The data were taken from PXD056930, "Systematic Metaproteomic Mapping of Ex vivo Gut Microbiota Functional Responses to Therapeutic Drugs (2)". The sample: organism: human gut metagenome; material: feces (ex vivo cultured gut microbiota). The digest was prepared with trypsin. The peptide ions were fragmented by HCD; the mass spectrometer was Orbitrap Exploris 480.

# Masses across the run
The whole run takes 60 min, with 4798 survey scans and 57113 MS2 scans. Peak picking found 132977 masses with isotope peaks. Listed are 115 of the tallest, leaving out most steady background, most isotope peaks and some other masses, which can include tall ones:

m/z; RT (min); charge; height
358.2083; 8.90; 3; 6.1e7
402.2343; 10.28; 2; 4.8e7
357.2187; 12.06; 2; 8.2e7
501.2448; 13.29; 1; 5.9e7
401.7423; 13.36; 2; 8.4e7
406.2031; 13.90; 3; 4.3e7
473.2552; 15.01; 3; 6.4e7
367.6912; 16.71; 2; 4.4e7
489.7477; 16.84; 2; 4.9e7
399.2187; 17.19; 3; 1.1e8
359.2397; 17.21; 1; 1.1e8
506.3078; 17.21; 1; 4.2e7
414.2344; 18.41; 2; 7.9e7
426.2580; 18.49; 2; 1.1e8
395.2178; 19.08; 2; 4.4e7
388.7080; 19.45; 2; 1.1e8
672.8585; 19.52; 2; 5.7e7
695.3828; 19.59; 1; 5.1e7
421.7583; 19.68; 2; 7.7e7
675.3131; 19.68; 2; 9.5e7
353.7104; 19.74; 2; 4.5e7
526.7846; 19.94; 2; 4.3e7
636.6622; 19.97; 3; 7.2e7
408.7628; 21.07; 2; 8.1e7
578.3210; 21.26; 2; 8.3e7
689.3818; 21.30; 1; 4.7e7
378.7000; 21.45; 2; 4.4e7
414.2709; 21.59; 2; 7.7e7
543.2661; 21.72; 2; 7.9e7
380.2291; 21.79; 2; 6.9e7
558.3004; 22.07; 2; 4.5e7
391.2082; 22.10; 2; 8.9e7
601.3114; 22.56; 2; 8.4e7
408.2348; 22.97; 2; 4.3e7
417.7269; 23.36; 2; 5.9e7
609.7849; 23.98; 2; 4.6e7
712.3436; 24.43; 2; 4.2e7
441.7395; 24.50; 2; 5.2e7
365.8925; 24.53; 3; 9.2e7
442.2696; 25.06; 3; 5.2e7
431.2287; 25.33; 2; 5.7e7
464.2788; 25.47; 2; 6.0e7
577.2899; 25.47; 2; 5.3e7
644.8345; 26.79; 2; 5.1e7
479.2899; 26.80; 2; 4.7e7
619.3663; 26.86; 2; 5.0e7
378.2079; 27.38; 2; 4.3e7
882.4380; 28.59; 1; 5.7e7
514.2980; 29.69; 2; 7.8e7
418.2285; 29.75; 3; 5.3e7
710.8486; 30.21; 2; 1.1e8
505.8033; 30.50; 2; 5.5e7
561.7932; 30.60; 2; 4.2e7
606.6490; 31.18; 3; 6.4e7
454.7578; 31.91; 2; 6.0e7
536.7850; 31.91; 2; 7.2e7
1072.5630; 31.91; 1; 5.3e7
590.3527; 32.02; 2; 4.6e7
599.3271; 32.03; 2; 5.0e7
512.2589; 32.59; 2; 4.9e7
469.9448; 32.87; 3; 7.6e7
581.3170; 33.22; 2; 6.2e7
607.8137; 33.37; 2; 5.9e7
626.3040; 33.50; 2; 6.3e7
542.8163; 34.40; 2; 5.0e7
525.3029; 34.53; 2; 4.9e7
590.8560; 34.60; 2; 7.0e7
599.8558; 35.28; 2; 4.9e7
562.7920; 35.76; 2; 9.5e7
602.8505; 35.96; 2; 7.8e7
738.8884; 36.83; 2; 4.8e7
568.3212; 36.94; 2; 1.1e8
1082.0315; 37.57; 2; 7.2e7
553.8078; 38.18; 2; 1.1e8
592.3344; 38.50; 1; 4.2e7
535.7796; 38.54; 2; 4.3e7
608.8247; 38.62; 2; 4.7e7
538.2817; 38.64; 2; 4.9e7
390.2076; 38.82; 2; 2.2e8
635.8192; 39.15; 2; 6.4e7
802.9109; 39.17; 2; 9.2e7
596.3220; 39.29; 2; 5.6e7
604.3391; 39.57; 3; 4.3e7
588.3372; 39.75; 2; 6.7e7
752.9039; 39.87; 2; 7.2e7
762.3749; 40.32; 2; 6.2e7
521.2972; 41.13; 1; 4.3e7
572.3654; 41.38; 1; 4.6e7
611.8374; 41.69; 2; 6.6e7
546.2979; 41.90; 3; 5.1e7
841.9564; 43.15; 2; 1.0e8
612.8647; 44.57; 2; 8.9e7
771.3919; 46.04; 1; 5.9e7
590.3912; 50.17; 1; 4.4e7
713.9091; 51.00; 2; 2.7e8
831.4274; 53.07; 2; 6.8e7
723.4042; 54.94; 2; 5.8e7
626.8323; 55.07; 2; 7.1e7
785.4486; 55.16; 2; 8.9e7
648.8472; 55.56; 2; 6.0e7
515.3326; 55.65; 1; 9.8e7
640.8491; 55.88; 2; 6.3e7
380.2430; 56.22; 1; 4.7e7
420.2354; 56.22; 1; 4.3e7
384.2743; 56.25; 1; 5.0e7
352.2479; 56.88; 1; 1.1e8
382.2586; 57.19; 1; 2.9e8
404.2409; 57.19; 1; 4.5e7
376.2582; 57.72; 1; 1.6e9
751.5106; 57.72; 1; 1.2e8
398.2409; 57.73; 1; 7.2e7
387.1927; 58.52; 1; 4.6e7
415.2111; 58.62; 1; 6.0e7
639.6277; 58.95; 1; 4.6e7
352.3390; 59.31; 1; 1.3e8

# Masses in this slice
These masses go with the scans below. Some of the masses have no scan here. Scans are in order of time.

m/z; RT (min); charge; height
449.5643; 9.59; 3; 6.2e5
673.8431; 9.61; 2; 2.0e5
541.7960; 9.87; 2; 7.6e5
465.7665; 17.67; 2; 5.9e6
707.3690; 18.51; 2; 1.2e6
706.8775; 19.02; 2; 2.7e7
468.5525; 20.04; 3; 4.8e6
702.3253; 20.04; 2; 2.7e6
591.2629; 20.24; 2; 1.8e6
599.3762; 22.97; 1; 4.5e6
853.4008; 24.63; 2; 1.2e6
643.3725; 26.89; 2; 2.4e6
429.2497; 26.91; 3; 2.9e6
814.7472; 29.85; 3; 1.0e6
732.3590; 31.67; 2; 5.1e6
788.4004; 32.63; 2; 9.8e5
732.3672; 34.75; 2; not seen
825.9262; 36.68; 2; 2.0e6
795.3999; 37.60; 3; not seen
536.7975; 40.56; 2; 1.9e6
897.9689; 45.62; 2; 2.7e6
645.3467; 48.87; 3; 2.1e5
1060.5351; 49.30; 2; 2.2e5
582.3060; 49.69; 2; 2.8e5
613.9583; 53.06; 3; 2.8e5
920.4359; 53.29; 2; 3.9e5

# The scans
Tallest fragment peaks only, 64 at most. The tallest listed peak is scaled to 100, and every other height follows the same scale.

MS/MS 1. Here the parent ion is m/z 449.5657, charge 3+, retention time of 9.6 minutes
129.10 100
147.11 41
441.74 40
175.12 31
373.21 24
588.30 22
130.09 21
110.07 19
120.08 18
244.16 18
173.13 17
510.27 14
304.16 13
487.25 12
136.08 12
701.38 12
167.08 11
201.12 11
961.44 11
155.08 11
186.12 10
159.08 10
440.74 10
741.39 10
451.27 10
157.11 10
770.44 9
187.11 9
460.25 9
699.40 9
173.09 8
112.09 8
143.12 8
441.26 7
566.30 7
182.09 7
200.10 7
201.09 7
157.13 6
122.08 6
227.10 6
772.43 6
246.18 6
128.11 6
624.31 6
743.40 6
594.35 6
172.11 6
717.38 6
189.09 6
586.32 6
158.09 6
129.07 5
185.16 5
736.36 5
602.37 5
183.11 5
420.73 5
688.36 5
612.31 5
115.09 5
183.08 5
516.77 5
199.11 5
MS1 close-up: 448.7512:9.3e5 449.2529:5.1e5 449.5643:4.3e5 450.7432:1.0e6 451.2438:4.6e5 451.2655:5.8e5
Suggested sequence: VTGKDEN[+0.9840]GAEVVK
Estimated confidence: 95%
Fragment annotation:
mz,ion
129.10,y1-H2O
130.09,y1-NH3
147.11,y1
173.13,y3++
183.11,b2-H2O
201.12,b2
246.18,y2
624.31,y12++
717.38,y7
961.44,y9

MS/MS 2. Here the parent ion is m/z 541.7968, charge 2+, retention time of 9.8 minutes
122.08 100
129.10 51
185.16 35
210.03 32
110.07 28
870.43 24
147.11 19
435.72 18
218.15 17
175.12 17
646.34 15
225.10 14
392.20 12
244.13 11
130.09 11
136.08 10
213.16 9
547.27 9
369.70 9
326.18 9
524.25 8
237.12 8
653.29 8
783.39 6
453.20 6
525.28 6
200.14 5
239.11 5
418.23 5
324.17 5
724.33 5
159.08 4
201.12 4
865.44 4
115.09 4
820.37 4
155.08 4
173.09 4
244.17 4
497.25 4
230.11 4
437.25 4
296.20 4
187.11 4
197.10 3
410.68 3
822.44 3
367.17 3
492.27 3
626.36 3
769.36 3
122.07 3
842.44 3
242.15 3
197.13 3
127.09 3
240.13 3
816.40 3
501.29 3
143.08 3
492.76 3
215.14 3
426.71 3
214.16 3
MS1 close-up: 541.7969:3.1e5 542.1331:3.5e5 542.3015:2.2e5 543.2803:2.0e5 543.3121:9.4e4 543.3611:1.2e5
Suggested sequence: VISHVEAEAK
Estimated confidence: 99%
Fragment annotation:
mz,ion
110.07,immonium H
129.10,y1-H2O
130.09,y1-NH3
147.11,y1
185.16,a2
200.14,y2-H2O
201.12,y2-NH3
213.16,b2
218.15,y2
324.17,int(SHV)
392.20,y7++
418.23,y4
426.71,y8-H2O++
435.72,y8++
437.25,b4
453.20,int(SHVE)
547.27,y5
646.34,y6
783.39,y7
865.44,b8
870.43,y8

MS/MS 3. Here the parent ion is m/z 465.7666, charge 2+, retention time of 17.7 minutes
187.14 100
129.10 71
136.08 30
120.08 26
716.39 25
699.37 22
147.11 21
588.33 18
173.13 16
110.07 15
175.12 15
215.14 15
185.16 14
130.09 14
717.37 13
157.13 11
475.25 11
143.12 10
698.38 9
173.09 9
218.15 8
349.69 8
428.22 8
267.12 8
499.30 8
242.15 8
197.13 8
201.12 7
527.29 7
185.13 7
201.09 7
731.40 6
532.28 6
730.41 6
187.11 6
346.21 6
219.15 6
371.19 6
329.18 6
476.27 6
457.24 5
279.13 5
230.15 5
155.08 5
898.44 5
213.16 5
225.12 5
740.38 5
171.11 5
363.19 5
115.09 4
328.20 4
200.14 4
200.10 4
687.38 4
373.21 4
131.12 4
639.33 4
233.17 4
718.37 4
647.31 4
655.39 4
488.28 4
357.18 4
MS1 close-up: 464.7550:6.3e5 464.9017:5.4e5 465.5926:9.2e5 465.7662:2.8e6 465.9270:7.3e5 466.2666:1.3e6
Suggested sequence: TLQLEQAK
Estimated confidence: 99%
Fragment annotation:
mz,ion
129.10,y1-H2O
130.09,y1-NH3
147.11,y1
187.14,a2
197.13,b2-H2O
200.14,y2-H2O
201.12,y2-NH3
215.14,b2
218.15,y2
328.20,y3-H2O
329.18,y3-NH3
346.21,y3
349.69,y6-H2O++
371.19,int(QLE)
457.24,y4-H2O
475.25,y4
588.33,y5
698.38,y6-H2O
699.37,y6-NH3
716.39,y6

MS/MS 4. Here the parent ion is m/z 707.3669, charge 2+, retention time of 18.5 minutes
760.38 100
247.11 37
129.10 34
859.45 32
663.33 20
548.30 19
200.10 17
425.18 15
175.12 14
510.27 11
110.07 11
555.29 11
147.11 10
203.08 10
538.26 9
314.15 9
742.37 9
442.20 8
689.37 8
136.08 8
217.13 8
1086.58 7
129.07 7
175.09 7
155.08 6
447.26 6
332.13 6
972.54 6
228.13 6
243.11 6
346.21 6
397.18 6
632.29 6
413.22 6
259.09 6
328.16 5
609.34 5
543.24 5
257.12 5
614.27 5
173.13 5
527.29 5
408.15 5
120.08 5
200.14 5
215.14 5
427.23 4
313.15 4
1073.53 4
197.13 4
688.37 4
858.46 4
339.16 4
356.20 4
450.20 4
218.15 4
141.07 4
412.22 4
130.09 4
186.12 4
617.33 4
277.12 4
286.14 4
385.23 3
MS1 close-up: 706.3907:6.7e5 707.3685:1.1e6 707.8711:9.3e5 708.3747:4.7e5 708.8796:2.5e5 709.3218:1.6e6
Suggested sequence: AGAQNIVPN[+0.9840]TTGAAK
Estimated confidence: 99%
Fragment annotation:
mz,ion
129.07,b2
129.10,y1-H2O
130.09,y1-NH3
147.11,y1
197.13,int(VP)
200.10,b3
200.14,y2-H2O
218.15,y2
228.13,int(NI)
243.11,int(QN)
257.12,int(GAQ)
314.15,int(AQN)
328.16,b4
346.21,y4
425.18,b5-NH3
427.23,int(AQNI)
442.20,b5
447.26,y5
527.29,a6
538.26,b6-NH3
543.24,int(PN[+0.9840]TTGA)
548.30,y6
555.29,b6
663.33,y7
742.37,y8-H2O
760.38,y8
859.45,y9
972.54,y10
1086.58,y11

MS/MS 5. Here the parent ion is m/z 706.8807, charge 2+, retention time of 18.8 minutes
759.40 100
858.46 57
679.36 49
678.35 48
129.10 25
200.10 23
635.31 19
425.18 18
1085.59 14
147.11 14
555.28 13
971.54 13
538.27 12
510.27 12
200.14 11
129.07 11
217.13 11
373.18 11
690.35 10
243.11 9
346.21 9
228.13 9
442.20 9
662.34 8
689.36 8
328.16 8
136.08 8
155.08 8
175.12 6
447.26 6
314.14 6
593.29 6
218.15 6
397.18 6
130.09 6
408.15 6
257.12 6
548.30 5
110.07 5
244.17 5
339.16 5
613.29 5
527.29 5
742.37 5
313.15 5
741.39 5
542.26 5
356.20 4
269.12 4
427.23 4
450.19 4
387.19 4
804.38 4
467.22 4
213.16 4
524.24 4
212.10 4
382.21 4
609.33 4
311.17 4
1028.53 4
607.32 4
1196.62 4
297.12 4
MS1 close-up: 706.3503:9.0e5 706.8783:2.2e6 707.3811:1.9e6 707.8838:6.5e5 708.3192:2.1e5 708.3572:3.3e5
Relative to scan 4, this peptide measures about 0.97 Da lighter. Shared peaks include scan 4's b4, b5, b6, y1, y2, y4, y5 and y6. Shifted by that mass: scan 4's y8 to 759.40, y9 to 858.46, y11 to 1085.59.
Suggested sequence: AGAQNIVPNTTGAAK
Estimated confidence: 99%
Fragment annotation:
mz,ion
129.07,b2
129.10,y1-H2O
130.09,y1-NH3
147.11,y1
200.10,b3
200.14,y2-H2O
212.10,int(PN)
213.16,int(IV)
218.15,y2
228.13,int(NI)
243.11,int(QN)
257.12,int(GAQ)
311.17,int(VPN)
313.15,int(PNT)
314.14,int(AQN)
328.16,b4
346.21,y4
425.18,b5-NH3
442.20,b5
447.26,y5
527.29,a6
542.26,int(PNTTGA)
548.30,y6
555.28,b6
662.34,y7
741.39,y8-H2O
742.37,y8-NH3
759.40,y8
858.46,y9
971.54,y10
1085.59,y11
1196.62,y12-NH3

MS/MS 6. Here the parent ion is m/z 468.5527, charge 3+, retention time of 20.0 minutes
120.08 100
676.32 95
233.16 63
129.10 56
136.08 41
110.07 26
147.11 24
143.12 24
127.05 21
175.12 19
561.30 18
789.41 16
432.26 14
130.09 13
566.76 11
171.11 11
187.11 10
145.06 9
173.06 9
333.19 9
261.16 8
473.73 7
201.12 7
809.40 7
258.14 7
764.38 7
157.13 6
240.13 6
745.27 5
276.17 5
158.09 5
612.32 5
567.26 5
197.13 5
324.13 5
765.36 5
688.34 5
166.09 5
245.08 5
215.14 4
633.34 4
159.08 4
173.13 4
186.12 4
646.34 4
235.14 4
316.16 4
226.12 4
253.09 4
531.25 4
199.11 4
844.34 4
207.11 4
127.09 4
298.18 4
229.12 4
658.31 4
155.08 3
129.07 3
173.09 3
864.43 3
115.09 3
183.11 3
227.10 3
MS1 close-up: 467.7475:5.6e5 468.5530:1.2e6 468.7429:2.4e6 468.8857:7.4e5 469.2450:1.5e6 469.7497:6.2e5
Suggested sequence: GDVADHYEELQK
Estimated confidence: 98%
Fragment annotation:
mz,ion
110.07,immonium H
129.10,y1-H2O
130.09,y1-NH3
136.08,immonium Y
145.06,a2
147.11,y1
173.06,b2
258.14,y2-NH3
324.13,int(ADH)
473.73,y7++
531.25,y8++
566.76,y9++
646.34,y5
809.40,y6

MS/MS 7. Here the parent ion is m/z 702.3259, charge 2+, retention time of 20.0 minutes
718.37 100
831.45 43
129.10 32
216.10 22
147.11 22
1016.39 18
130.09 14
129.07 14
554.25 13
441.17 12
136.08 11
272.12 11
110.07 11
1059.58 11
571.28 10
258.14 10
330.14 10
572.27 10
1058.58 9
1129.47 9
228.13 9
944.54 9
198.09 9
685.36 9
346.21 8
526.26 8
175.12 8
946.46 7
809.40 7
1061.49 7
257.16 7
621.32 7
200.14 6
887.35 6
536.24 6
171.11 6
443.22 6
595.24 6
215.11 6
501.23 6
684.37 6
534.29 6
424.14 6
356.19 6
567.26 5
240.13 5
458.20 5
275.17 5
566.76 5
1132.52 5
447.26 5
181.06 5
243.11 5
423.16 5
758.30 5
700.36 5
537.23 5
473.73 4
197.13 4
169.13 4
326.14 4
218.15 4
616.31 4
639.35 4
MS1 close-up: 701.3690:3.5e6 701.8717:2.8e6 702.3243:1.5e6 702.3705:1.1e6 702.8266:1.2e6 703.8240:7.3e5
The same neutral mass as scan 6, in a different charge state and at about the same time. Shared peaks include that scan's y1, y6, y7++ and y9++.
Suggested sequence: GDVADHYEELQK
Estimated confidence: 99%
Fragment annotation:
mz,ion
110.07,immonium H
129.10,y1-H2O
130.09,y1-NH3
136.08,immonium Y
147.11,y1
257.16,y2-H2O
258.14,y2-NH3
272.12,b3
275.17,y2
473.73,y7++
566.76,y9++
595.24,b6
758.30,b7
809.40,y6
887.35,b8
946.46,y7
1016.39,b9
1061.49,y8
1129.47,b10
1132.52,y9

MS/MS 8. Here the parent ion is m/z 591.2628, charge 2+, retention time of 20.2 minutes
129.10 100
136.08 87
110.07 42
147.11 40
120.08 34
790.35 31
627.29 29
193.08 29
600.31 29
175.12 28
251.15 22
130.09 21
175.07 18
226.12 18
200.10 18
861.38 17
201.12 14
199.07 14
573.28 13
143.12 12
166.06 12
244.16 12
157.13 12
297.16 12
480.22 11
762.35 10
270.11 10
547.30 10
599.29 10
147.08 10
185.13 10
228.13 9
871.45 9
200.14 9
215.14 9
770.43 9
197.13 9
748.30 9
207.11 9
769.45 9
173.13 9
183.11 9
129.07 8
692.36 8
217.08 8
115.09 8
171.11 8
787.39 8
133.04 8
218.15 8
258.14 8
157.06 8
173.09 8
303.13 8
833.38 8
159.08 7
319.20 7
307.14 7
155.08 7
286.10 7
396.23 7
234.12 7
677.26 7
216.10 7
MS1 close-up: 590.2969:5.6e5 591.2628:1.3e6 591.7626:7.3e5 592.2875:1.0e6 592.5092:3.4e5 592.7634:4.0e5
Suggested sequence: IHNDFYAQSS
Estimated confidence: 99%
Fragment annotation:
mz,ion
110.07,immonium H
120.08,immonium F
136.08,immonium Y
175.07,y2-H2O
193.08,y2
251.15,b2
303.13,y3-H2O
480.22,b4
599.29,a5
627.29,b5
762.35,a6
790.35,b6
833.38,a7
861.38,b7

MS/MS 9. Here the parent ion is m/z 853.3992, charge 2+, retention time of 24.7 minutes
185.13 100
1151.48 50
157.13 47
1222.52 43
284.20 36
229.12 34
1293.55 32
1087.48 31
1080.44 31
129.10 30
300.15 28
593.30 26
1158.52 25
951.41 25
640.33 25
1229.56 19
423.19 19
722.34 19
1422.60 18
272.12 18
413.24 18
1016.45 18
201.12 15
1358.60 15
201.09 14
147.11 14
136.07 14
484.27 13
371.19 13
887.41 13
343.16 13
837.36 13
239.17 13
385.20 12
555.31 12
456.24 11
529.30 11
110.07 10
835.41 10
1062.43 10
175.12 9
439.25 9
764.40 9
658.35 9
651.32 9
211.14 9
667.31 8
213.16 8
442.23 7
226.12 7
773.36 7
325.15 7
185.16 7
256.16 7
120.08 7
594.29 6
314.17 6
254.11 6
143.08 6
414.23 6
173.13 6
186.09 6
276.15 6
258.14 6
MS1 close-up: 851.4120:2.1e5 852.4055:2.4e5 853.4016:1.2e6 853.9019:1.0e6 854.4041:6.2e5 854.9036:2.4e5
Suggested sequence: ALVEAAAENDEGLM[+15.9949]EK
Estimated confidence: 99%
Fragment annotation:
mz,ion
129.10,y1-H2O
143.08,int(AA)
147.11,y1
157.13,a2
185.13,b2
185.16,int(LV-CO)
201.09,int(EA)
201.12,int(VE-CO)
213.16,int(LV)
229.12,int(VE)
254.11,int(EAA-H2O)
258.14,y2-H2O
272.12,int(EAA)
276.15,y2
284.20,b3
300.15,int(VEA)
343.16,int(EAAA)
371.19,int(VEAA)
413.24,b4
423.19,y3
484.27,b5
529.30,y5-CH4SO
555.31,b6
593.30,y5
722.34,y6
773.36,y7-CH4SO
837.36,y7
887.41,y8-CH4SO
951.41,y8
1016.45,y9-CH4SO
1062.43,y9-H2O
1080.44,y9
1087.48,y10-CH4SO
1151.48,y10
1158.52,y11-CH4SO
1222.52,y11
1229.56,y12-CH4SO
1293.55,y12
1358.60,y13-CH4SO
1422.60,y13

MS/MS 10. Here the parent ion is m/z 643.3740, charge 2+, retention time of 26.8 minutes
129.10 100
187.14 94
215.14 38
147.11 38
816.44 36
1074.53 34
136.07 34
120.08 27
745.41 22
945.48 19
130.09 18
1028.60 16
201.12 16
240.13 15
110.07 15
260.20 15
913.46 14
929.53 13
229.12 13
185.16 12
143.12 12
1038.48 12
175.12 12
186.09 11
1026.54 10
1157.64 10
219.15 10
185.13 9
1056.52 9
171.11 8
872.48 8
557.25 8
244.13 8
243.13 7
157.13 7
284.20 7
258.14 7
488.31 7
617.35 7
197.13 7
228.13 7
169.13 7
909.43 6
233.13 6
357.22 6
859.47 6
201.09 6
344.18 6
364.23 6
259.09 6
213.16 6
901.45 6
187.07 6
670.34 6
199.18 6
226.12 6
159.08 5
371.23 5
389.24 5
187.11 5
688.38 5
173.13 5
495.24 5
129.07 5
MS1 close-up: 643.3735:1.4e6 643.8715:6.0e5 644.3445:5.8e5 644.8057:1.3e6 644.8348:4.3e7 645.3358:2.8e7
Suggested sequence: KEVINEAELIK
Estimated confidence: 99%
Fragment annotation:
mz,ion
129.10,y1-H2O
130.09,y1-NH3
147.11,y1
240.13,b2-H2O
258.14,b2
260.20,y2
816.44,y7
913.46,b8
929.53,y8
1026.54,b9
1028.60,y9
1157.64,y10

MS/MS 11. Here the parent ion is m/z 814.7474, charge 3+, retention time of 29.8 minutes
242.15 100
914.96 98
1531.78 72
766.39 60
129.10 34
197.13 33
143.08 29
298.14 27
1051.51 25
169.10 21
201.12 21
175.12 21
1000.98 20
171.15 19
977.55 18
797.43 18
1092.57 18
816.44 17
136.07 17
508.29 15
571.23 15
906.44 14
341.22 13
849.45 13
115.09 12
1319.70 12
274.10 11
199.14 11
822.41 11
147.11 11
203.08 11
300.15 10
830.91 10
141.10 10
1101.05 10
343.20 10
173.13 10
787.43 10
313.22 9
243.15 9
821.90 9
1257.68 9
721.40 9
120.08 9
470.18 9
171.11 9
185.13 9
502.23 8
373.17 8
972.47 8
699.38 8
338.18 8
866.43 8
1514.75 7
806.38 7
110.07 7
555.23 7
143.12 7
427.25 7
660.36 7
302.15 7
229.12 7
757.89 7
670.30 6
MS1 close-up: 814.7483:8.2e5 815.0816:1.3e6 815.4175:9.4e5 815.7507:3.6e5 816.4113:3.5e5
Suggested sequence: AAVVTGDPAEPDNLDKQNVGIYR
Estimated confidence: 99%
Fragment annotation:
mz,ion
115.09,a2
136.07,immonium Y
141.10,int(PA-CO)
143.08,b2
143.12,int(AV-CO)
169.10,int(PA)
171.11,int(AV)
171.15,int(VV-CO)
173.13,int(VT-CO)
175.12,y1
199.14,int(VV)
201.12,int(VT)
229.12,int(LD)
242.15,b3
274.10,int(TGD)
298.14,int(PAE)
313.22,a4
338.18,y2
341.22,b4
373.17,int(VTGD)
508.29,y4
660.36,y11++
721.40,y6
757.89,y13-NH3++
766.39,y13++
821.90,y14-H2O++
822.41,y14-H2O++ M+1
830.91,y14++
849.45,y7
866.43,y15++
906.44,y16-NH3++
914.96,y16++
972.47,y17++
977.55,y8
1000.98,y18++
1051.51,y19++
1092.57,y9
1101.05,y20++
1319.70,y11
1514.75,y13-NH3
1531.78,y13

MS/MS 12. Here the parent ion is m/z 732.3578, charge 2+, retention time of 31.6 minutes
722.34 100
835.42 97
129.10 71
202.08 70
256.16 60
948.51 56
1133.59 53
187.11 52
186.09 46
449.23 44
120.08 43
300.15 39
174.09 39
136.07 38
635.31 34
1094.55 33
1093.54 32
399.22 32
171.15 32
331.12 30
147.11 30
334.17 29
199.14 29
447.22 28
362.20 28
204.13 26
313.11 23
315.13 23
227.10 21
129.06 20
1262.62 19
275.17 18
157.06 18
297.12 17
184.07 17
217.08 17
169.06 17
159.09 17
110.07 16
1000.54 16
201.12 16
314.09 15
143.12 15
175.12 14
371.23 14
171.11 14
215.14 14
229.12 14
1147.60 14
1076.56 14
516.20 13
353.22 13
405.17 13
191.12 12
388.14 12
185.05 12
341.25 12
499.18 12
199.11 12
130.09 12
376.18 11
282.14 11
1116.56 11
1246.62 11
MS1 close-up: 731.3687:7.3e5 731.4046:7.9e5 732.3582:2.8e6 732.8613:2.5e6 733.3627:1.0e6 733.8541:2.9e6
Suggested sequence: NSEGQIISWSSAGK
Estimated confidence: 99%
Fragment annotation:
mz,ion
129.06,int(AG)
129.10,y1-H2O
130.09,y1-NH3
147.11,y1
159.09,immonium W
174.09,a2
184.07,b2-H2O
185.05,b2-NH3
186.09,int(GQ)
187.11,y2-NH3
201.12,int(IS)
202.08,b2
204.13,y2
217.08,int(SE)
275.17,y3
297.12,int(EGQ-H2O)
313.11,b3-H2O
314.09,b3-NH3
315.13,int(EGQ)
331.12,b3
362.20,y4
388.14,b4
449.23,y5
499.18,b5-NH3
516.20,b5
635.31,y6
722.34,y7
835.42,y8
948.51,y9
1076.56,y10
1116.56,y11-NH3
1133.59,y11
1262.62,y12

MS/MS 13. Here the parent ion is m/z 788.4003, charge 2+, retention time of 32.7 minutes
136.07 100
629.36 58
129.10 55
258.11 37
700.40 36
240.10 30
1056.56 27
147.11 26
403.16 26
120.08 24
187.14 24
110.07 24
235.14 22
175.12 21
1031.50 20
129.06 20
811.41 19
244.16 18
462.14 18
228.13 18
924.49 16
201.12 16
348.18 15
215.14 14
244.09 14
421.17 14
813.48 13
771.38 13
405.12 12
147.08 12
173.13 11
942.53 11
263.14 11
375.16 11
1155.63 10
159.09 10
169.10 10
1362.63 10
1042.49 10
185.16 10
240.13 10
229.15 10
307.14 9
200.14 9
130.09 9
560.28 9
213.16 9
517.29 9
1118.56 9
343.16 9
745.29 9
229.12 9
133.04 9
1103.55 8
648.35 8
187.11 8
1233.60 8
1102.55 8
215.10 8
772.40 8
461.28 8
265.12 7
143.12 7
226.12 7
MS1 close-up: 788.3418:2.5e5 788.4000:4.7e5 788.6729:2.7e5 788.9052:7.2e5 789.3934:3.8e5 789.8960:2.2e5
Suggested sequence: EQYVNEIAPALNSK
Estimated confidence: 99%
Fragment annotation:
mz,ion
129.10,y1-H2O
130.09,y1-NH3
136.07,immonium Y
147.11,y1
240.10,b2-H2O
240.13,int(APA)
258.11,b2
343.16,int(VNE)
348.18,y3
403.16,b3-H2O
421.17,b3
461.28,y4
629.36,y6
700.40,y7
813.48,y8
942.53,y9
1056.56,y10
1155.63,y11

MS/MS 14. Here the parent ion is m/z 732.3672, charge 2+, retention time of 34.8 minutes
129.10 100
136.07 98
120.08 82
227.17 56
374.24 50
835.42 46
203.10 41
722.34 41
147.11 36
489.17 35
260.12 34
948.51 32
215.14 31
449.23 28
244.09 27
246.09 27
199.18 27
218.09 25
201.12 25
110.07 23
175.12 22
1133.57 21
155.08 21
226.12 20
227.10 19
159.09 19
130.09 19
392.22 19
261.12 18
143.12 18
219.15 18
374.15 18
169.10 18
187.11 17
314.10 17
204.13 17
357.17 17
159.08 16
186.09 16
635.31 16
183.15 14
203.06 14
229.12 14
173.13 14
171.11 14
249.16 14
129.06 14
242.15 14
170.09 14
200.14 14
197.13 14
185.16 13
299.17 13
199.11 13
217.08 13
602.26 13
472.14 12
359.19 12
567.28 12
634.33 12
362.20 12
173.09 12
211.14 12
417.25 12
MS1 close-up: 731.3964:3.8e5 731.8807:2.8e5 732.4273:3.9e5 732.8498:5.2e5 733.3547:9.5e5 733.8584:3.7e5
The same precursor as scan 12, but 3 min later. Shared peaks include scan 12's y2, y4, y5, y6, y7, y8, y9 and y11.
Suggested sequence: NSEGQIISWSSAGK
Estimated confidence: 90%
Fragment annotation:
mz,ion
129.10,y1-H2O
130.09,y1-NH3
147.11,y1
159.09,immonium W
187.11,y2-NH3
204.13,y2
299.17,int(GQI)
314.10,b3-NH3
362.20,y4
449.23,y5
635.31,y6
722.34,y7
835.42,y8
948.51,y9
1133.57,y11

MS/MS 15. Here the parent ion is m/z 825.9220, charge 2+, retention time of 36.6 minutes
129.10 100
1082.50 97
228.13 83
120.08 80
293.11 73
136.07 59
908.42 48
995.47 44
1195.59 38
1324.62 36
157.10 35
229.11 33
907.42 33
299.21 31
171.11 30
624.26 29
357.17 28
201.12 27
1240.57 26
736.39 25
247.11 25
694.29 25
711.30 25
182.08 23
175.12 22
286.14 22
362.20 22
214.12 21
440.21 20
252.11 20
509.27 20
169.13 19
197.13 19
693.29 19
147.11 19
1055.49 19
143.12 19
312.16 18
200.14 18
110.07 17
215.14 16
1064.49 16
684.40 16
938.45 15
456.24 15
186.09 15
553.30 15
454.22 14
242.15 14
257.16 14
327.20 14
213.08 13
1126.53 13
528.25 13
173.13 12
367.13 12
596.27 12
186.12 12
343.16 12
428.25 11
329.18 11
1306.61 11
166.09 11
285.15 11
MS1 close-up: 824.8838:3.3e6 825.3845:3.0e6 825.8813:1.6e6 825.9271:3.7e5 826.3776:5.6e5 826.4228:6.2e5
Suggested sequence: VAGVEISGSDGGLFGGTK
Estimated confidence: 99%
Fragment annotation:
mz,ion
120.08,immonium F
129.10,y1-H2O
143.12,a2
147.11,y1
171.11,b2
200.14,a3
228.13,b3
286.14,int(GVE)
299.21,a4
327.20,b4
343.16,int(DGGL)
357.17,int(AGVE)
362.20,y4
428.25,a5
456.24,b5
509.27,y5
736.39,y8
938.45,y10
995.47,y11
1064.49,y12-H2O
1082.50,y12
1195.59,y13
1306.61,y14-H2O
1324.62,y14

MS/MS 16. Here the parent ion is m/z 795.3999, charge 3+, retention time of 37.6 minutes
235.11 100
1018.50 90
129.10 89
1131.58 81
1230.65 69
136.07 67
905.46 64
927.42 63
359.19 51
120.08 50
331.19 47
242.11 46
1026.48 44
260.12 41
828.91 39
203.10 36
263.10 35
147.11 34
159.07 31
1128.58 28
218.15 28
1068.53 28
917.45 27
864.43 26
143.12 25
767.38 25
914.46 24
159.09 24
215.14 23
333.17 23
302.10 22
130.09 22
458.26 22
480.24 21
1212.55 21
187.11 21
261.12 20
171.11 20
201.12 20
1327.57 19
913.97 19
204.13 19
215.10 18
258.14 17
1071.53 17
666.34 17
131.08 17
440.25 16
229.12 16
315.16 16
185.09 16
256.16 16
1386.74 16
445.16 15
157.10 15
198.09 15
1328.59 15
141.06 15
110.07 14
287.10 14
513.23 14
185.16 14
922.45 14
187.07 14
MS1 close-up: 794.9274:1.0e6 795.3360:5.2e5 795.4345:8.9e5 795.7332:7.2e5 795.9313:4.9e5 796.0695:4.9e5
Suggested sequence: ASGNDIVAPYAEKYPGATFVEGK
Estimated confidence: 90%
Fragment annotation:
mz,ion
120.08,immonium F
129.10,y1-H2O
130.09,y1-NH3
131.08,a2
136.07,immonium Y
141.06,b2-H2O
147.11,y1
159.07,b2
187.11,y2-NH3
198.09,b3-H2O
204.13,y2
287.10,int(GND)
315.16,y3-H2O
333.17,y3
445.16,b5
828.91,y15++
864.43,y16++
905.46,y9
913.97,y17++
1068.53,y10

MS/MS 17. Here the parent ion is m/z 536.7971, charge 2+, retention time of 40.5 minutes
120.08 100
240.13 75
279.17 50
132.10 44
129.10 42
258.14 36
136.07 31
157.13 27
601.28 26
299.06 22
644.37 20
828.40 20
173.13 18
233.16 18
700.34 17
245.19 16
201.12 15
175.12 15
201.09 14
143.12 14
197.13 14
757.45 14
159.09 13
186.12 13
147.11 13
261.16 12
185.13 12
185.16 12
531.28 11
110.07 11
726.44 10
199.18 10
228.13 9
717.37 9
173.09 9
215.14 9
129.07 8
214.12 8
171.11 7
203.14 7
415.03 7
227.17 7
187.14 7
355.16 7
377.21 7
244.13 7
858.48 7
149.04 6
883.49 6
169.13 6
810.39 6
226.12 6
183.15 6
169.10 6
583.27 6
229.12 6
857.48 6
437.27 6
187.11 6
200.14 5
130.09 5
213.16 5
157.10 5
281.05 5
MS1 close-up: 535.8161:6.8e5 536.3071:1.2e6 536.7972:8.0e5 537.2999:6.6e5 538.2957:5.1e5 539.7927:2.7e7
Suggested sequence: KDELDVQLL
Estimated confidence: 99%
Fragment annotation:
mz,ion
132.10,y1
226.12,b2-H2O
227.17,y2-H2O
244.13,b2
245.19,y2
355.16,b3-H2O
583.27,b5-H2O
601.28,b5
700.34,b6
810.39,b7-H2O
828.40,b7

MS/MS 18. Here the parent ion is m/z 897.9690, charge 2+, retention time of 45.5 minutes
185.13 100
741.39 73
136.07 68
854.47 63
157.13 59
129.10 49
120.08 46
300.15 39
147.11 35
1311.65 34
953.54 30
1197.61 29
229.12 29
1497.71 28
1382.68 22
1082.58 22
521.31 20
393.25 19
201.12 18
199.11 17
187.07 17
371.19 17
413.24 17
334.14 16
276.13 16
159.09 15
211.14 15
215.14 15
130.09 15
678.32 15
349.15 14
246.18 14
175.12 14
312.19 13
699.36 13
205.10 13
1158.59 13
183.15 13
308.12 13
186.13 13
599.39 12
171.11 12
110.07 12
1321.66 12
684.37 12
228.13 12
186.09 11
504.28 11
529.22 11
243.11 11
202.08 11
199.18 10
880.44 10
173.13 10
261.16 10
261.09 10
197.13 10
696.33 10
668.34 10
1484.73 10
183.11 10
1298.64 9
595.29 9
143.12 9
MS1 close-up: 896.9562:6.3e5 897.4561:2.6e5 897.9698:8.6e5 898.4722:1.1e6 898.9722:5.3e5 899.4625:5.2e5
Suggested sequence: LALDANDEVIGYQFVK
Estimated confidence: 99%
Fragment annotation:
mz,ion
120.08,immonium F
129.10,y1-H2O
130.09,y1-NH3
136.07,immonium Y
143.12,int(IG-CO)
147.11,y1
157.13,a2
171.11,int(IG)
185.13,b2
186.09,int(AN)
187.07,int(DA)
201.12,int(LD-CO)
229.12,int(LD)
246.18,y2
276.13,int(QF)
300.15,int(ALD)
349.15,int(GYQ)
371.19,int(ALDA)
393.25,y3
413.24,b4
504.28,y4-NH3
521.31,y4
684.37,y5
741.39,y6
854.47,y7
953.54,y8
1082.58,y9
1197.61,y10
1311.65,y11
1382.68,y12
1497.71,y13

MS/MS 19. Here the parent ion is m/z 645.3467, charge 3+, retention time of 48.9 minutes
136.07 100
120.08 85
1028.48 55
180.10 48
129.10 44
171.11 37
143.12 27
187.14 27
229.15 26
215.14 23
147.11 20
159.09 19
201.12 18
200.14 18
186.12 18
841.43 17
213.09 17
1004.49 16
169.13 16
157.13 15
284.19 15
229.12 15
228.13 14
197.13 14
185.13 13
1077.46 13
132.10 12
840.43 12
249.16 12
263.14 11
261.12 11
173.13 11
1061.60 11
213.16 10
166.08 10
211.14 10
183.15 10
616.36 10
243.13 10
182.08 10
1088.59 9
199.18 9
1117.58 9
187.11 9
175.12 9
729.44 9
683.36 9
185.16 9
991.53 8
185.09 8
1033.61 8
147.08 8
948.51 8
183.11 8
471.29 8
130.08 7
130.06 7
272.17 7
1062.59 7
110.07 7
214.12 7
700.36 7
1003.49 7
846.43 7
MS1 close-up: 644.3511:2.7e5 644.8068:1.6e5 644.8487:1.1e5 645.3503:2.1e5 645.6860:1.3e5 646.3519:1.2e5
Suggested sequence: TKNPLEYPDFLEVQLK
Estimated confidence: 80%
Fragment annotation:
mz,ion
120.08,immonium F
129.10,y1-H2O
130.08,y1-NH3
136.07,immonium Y
147.11,y1
186.12,y3-NH3++
616.36,y5
683.36,b6
729.44,y6
846.43,b7
991.53,y8
1088.59,y9

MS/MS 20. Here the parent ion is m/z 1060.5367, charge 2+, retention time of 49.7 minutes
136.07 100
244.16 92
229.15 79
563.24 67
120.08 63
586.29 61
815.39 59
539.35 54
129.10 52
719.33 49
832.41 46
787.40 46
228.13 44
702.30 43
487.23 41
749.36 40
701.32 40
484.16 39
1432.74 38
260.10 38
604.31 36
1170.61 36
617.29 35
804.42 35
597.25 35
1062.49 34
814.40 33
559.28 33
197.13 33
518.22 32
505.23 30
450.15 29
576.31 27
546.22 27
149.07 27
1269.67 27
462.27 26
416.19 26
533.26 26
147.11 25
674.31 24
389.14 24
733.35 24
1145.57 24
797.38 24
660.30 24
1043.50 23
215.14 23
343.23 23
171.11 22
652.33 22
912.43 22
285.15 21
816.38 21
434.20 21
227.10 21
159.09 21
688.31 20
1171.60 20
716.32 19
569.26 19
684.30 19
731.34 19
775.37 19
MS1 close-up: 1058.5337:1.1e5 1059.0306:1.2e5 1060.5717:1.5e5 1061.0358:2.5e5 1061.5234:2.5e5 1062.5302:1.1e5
Suggested sequence: MQEEGIYVTGFYYPVVPK
Estimated confidence: 90%
Fragment annotation:
mz,ion
120.08,immonium F
129.10,y1-H2O
136.07,immonium Y
147.11,y1
244.16,y2
260.10,b2
343.23,y3
389.14,b3
539.35,y5
1170.61,y10
1269.67,y11
1432.74,y12

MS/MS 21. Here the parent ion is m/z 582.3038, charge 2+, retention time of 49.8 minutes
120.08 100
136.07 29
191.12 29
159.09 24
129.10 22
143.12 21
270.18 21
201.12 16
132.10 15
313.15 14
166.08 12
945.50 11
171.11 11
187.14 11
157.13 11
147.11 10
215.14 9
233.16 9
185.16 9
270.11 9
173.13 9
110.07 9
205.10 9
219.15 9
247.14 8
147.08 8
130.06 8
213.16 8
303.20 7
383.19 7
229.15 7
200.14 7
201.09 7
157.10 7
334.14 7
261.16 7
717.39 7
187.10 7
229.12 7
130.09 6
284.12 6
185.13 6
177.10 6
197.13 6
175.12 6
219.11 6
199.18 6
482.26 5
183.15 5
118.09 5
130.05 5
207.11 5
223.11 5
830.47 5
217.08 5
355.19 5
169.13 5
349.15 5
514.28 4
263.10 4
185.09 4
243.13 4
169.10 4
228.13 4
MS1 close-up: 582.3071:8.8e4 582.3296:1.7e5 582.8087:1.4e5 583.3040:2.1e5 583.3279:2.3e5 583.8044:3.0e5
Suggested sequence: AFDIDWIGVK
Estimated confidence: 60%
Fragment annotation:
mz,ion
120.08,immonium F
129.10,y1-H2O
130.09,y1-NH3
147.11,y1
159.09,immonium W
191.12,a2
219.11,b2
229.15,y2-NH3
270.18,int(IGV)
303.20,y3
334.14,b3
717.39,y6
830.47,y7
945.50,y8

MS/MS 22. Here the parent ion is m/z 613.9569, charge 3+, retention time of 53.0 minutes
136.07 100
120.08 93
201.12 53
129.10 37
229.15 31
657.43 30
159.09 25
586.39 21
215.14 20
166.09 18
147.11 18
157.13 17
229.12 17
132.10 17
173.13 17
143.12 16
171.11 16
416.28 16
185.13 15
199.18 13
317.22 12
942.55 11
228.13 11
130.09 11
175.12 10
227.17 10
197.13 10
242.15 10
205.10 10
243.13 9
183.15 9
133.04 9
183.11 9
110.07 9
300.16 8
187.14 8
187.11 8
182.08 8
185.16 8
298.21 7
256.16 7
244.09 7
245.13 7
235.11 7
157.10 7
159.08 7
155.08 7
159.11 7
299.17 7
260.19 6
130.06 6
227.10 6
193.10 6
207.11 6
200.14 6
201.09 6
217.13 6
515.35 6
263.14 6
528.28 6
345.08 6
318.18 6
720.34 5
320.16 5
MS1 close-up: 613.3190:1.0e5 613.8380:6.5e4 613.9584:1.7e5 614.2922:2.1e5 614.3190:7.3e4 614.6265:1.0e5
Suggested sequence: DIDC[+57.0215]C[+57.0215]YAGDIAAVVGLK
Estimated confidence: 99%
Fragment annotation:
mz,ion
129.10,y1-H2O
130.09,y1-NH3
133.04,immonium C(cam)
136.07,immonium Y
147.11,y1
159.11,y3++
201.12,a2
229.12,b2
242.15,int(AAV)
244.09,int(AGD)
256.16,int(IAA)
260.19,y2
300.16,int(DIA)
317.22,y3
416.28,y4
515.35,y5
586.39,y6
657.43,y7
942.55,y10

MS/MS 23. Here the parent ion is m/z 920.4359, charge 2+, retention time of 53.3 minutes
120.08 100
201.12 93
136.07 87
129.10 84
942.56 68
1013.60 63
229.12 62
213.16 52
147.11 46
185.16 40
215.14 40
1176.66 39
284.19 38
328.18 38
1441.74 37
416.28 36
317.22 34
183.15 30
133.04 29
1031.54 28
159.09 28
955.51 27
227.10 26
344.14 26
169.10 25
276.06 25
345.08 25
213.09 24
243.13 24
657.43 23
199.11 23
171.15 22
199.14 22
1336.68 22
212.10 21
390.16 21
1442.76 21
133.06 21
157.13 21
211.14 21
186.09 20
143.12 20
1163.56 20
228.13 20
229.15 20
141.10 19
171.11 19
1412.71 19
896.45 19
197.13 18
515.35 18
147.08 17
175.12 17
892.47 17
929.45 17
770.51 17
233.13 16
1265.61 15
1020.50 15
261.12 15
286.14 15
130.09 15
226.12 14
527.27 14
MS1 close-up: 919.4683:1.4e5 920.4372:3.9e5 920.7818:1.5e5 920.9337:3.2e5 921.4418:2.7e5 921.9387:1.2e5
Same neutral mass as scan 22, at another charge and at about the same time. The peaks in common include that scan's b2, y1, y3, y4, y5, y7 and y10.
Suggested sequence: DIDC[+57.0215]C[+57.0215]YAGDIAAVVGLK
Estimated confidence: 99%
Fragment annotation:
mz,ion
129.10,y1-H2O
130.09,y1-NH3
133.04,immonium C(cam)
136.07,immonium Y
147.11,y1
201.12,a2
229.12,b2
286.14,int(GDI)
317.22,y3
344.14,b3
416.28,y4
515.35,y5
657.43,y7
770.51,y8
942.56,y10
1013.60,y11
1176.66,y12
1336.68,y13

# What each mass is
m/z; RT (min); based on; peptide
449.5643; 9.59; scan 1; VTGKDEN[+0.9840]GAEVVK
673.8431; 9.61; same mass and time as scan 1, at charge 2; VTGKDEN[+0.9840]GAEVVK
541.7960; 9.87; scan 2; VISHVEAEAK
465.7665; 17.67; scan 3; TLQLEQAK
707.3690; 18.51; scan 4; AGAQNIVPN[+0.9840]TTGAAK
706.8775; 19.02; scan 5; AGAQNIVPNTTGAAK
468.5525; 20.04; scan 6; GDVADHYEELQK
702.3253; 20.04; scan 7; GDVADHYEELQK
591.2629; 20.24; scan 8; IHNDFYAQSS
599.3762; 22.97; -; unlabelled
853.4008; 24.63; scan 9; ALVEAAAENDEGLM[+15.9949]EK
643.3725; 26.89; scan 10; KEVINEAELIK
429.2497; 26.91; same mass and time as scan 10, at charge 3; KEVINEAELIK
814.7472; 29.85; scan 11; AAVVTGDPAEPDNLDKQNVGIYR
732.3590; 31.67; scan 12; NSEGQIISWSSAGK
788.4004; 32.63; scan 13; EQYVNEIAPALNSK
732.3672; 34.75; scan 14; NSEGQIISWSSAGK
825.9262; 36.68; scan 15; VAGVEISGSDGGLFGGTK
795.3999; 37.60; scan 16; ASGNDIVAPYAEKYPGATFVEGK
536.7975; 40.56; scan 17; KDELDVQLL
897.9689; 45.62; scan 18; LALDANDEVIGYQFVK
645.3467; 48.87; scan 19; TKNPLEYPDFLEVQLK (uncertain)
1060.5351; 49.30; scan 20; MQEEGIYVTGFYYPVVPK
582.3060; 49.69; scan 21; AFDIDWIGVK (uncertain)
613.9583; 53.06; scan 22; DIDC[+57.0215]C[+57.0215]YAGDIAAVVGLK
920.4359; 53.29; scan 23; DIDC[+57.0215]C[+57.0215]YAGDIAAVVGLK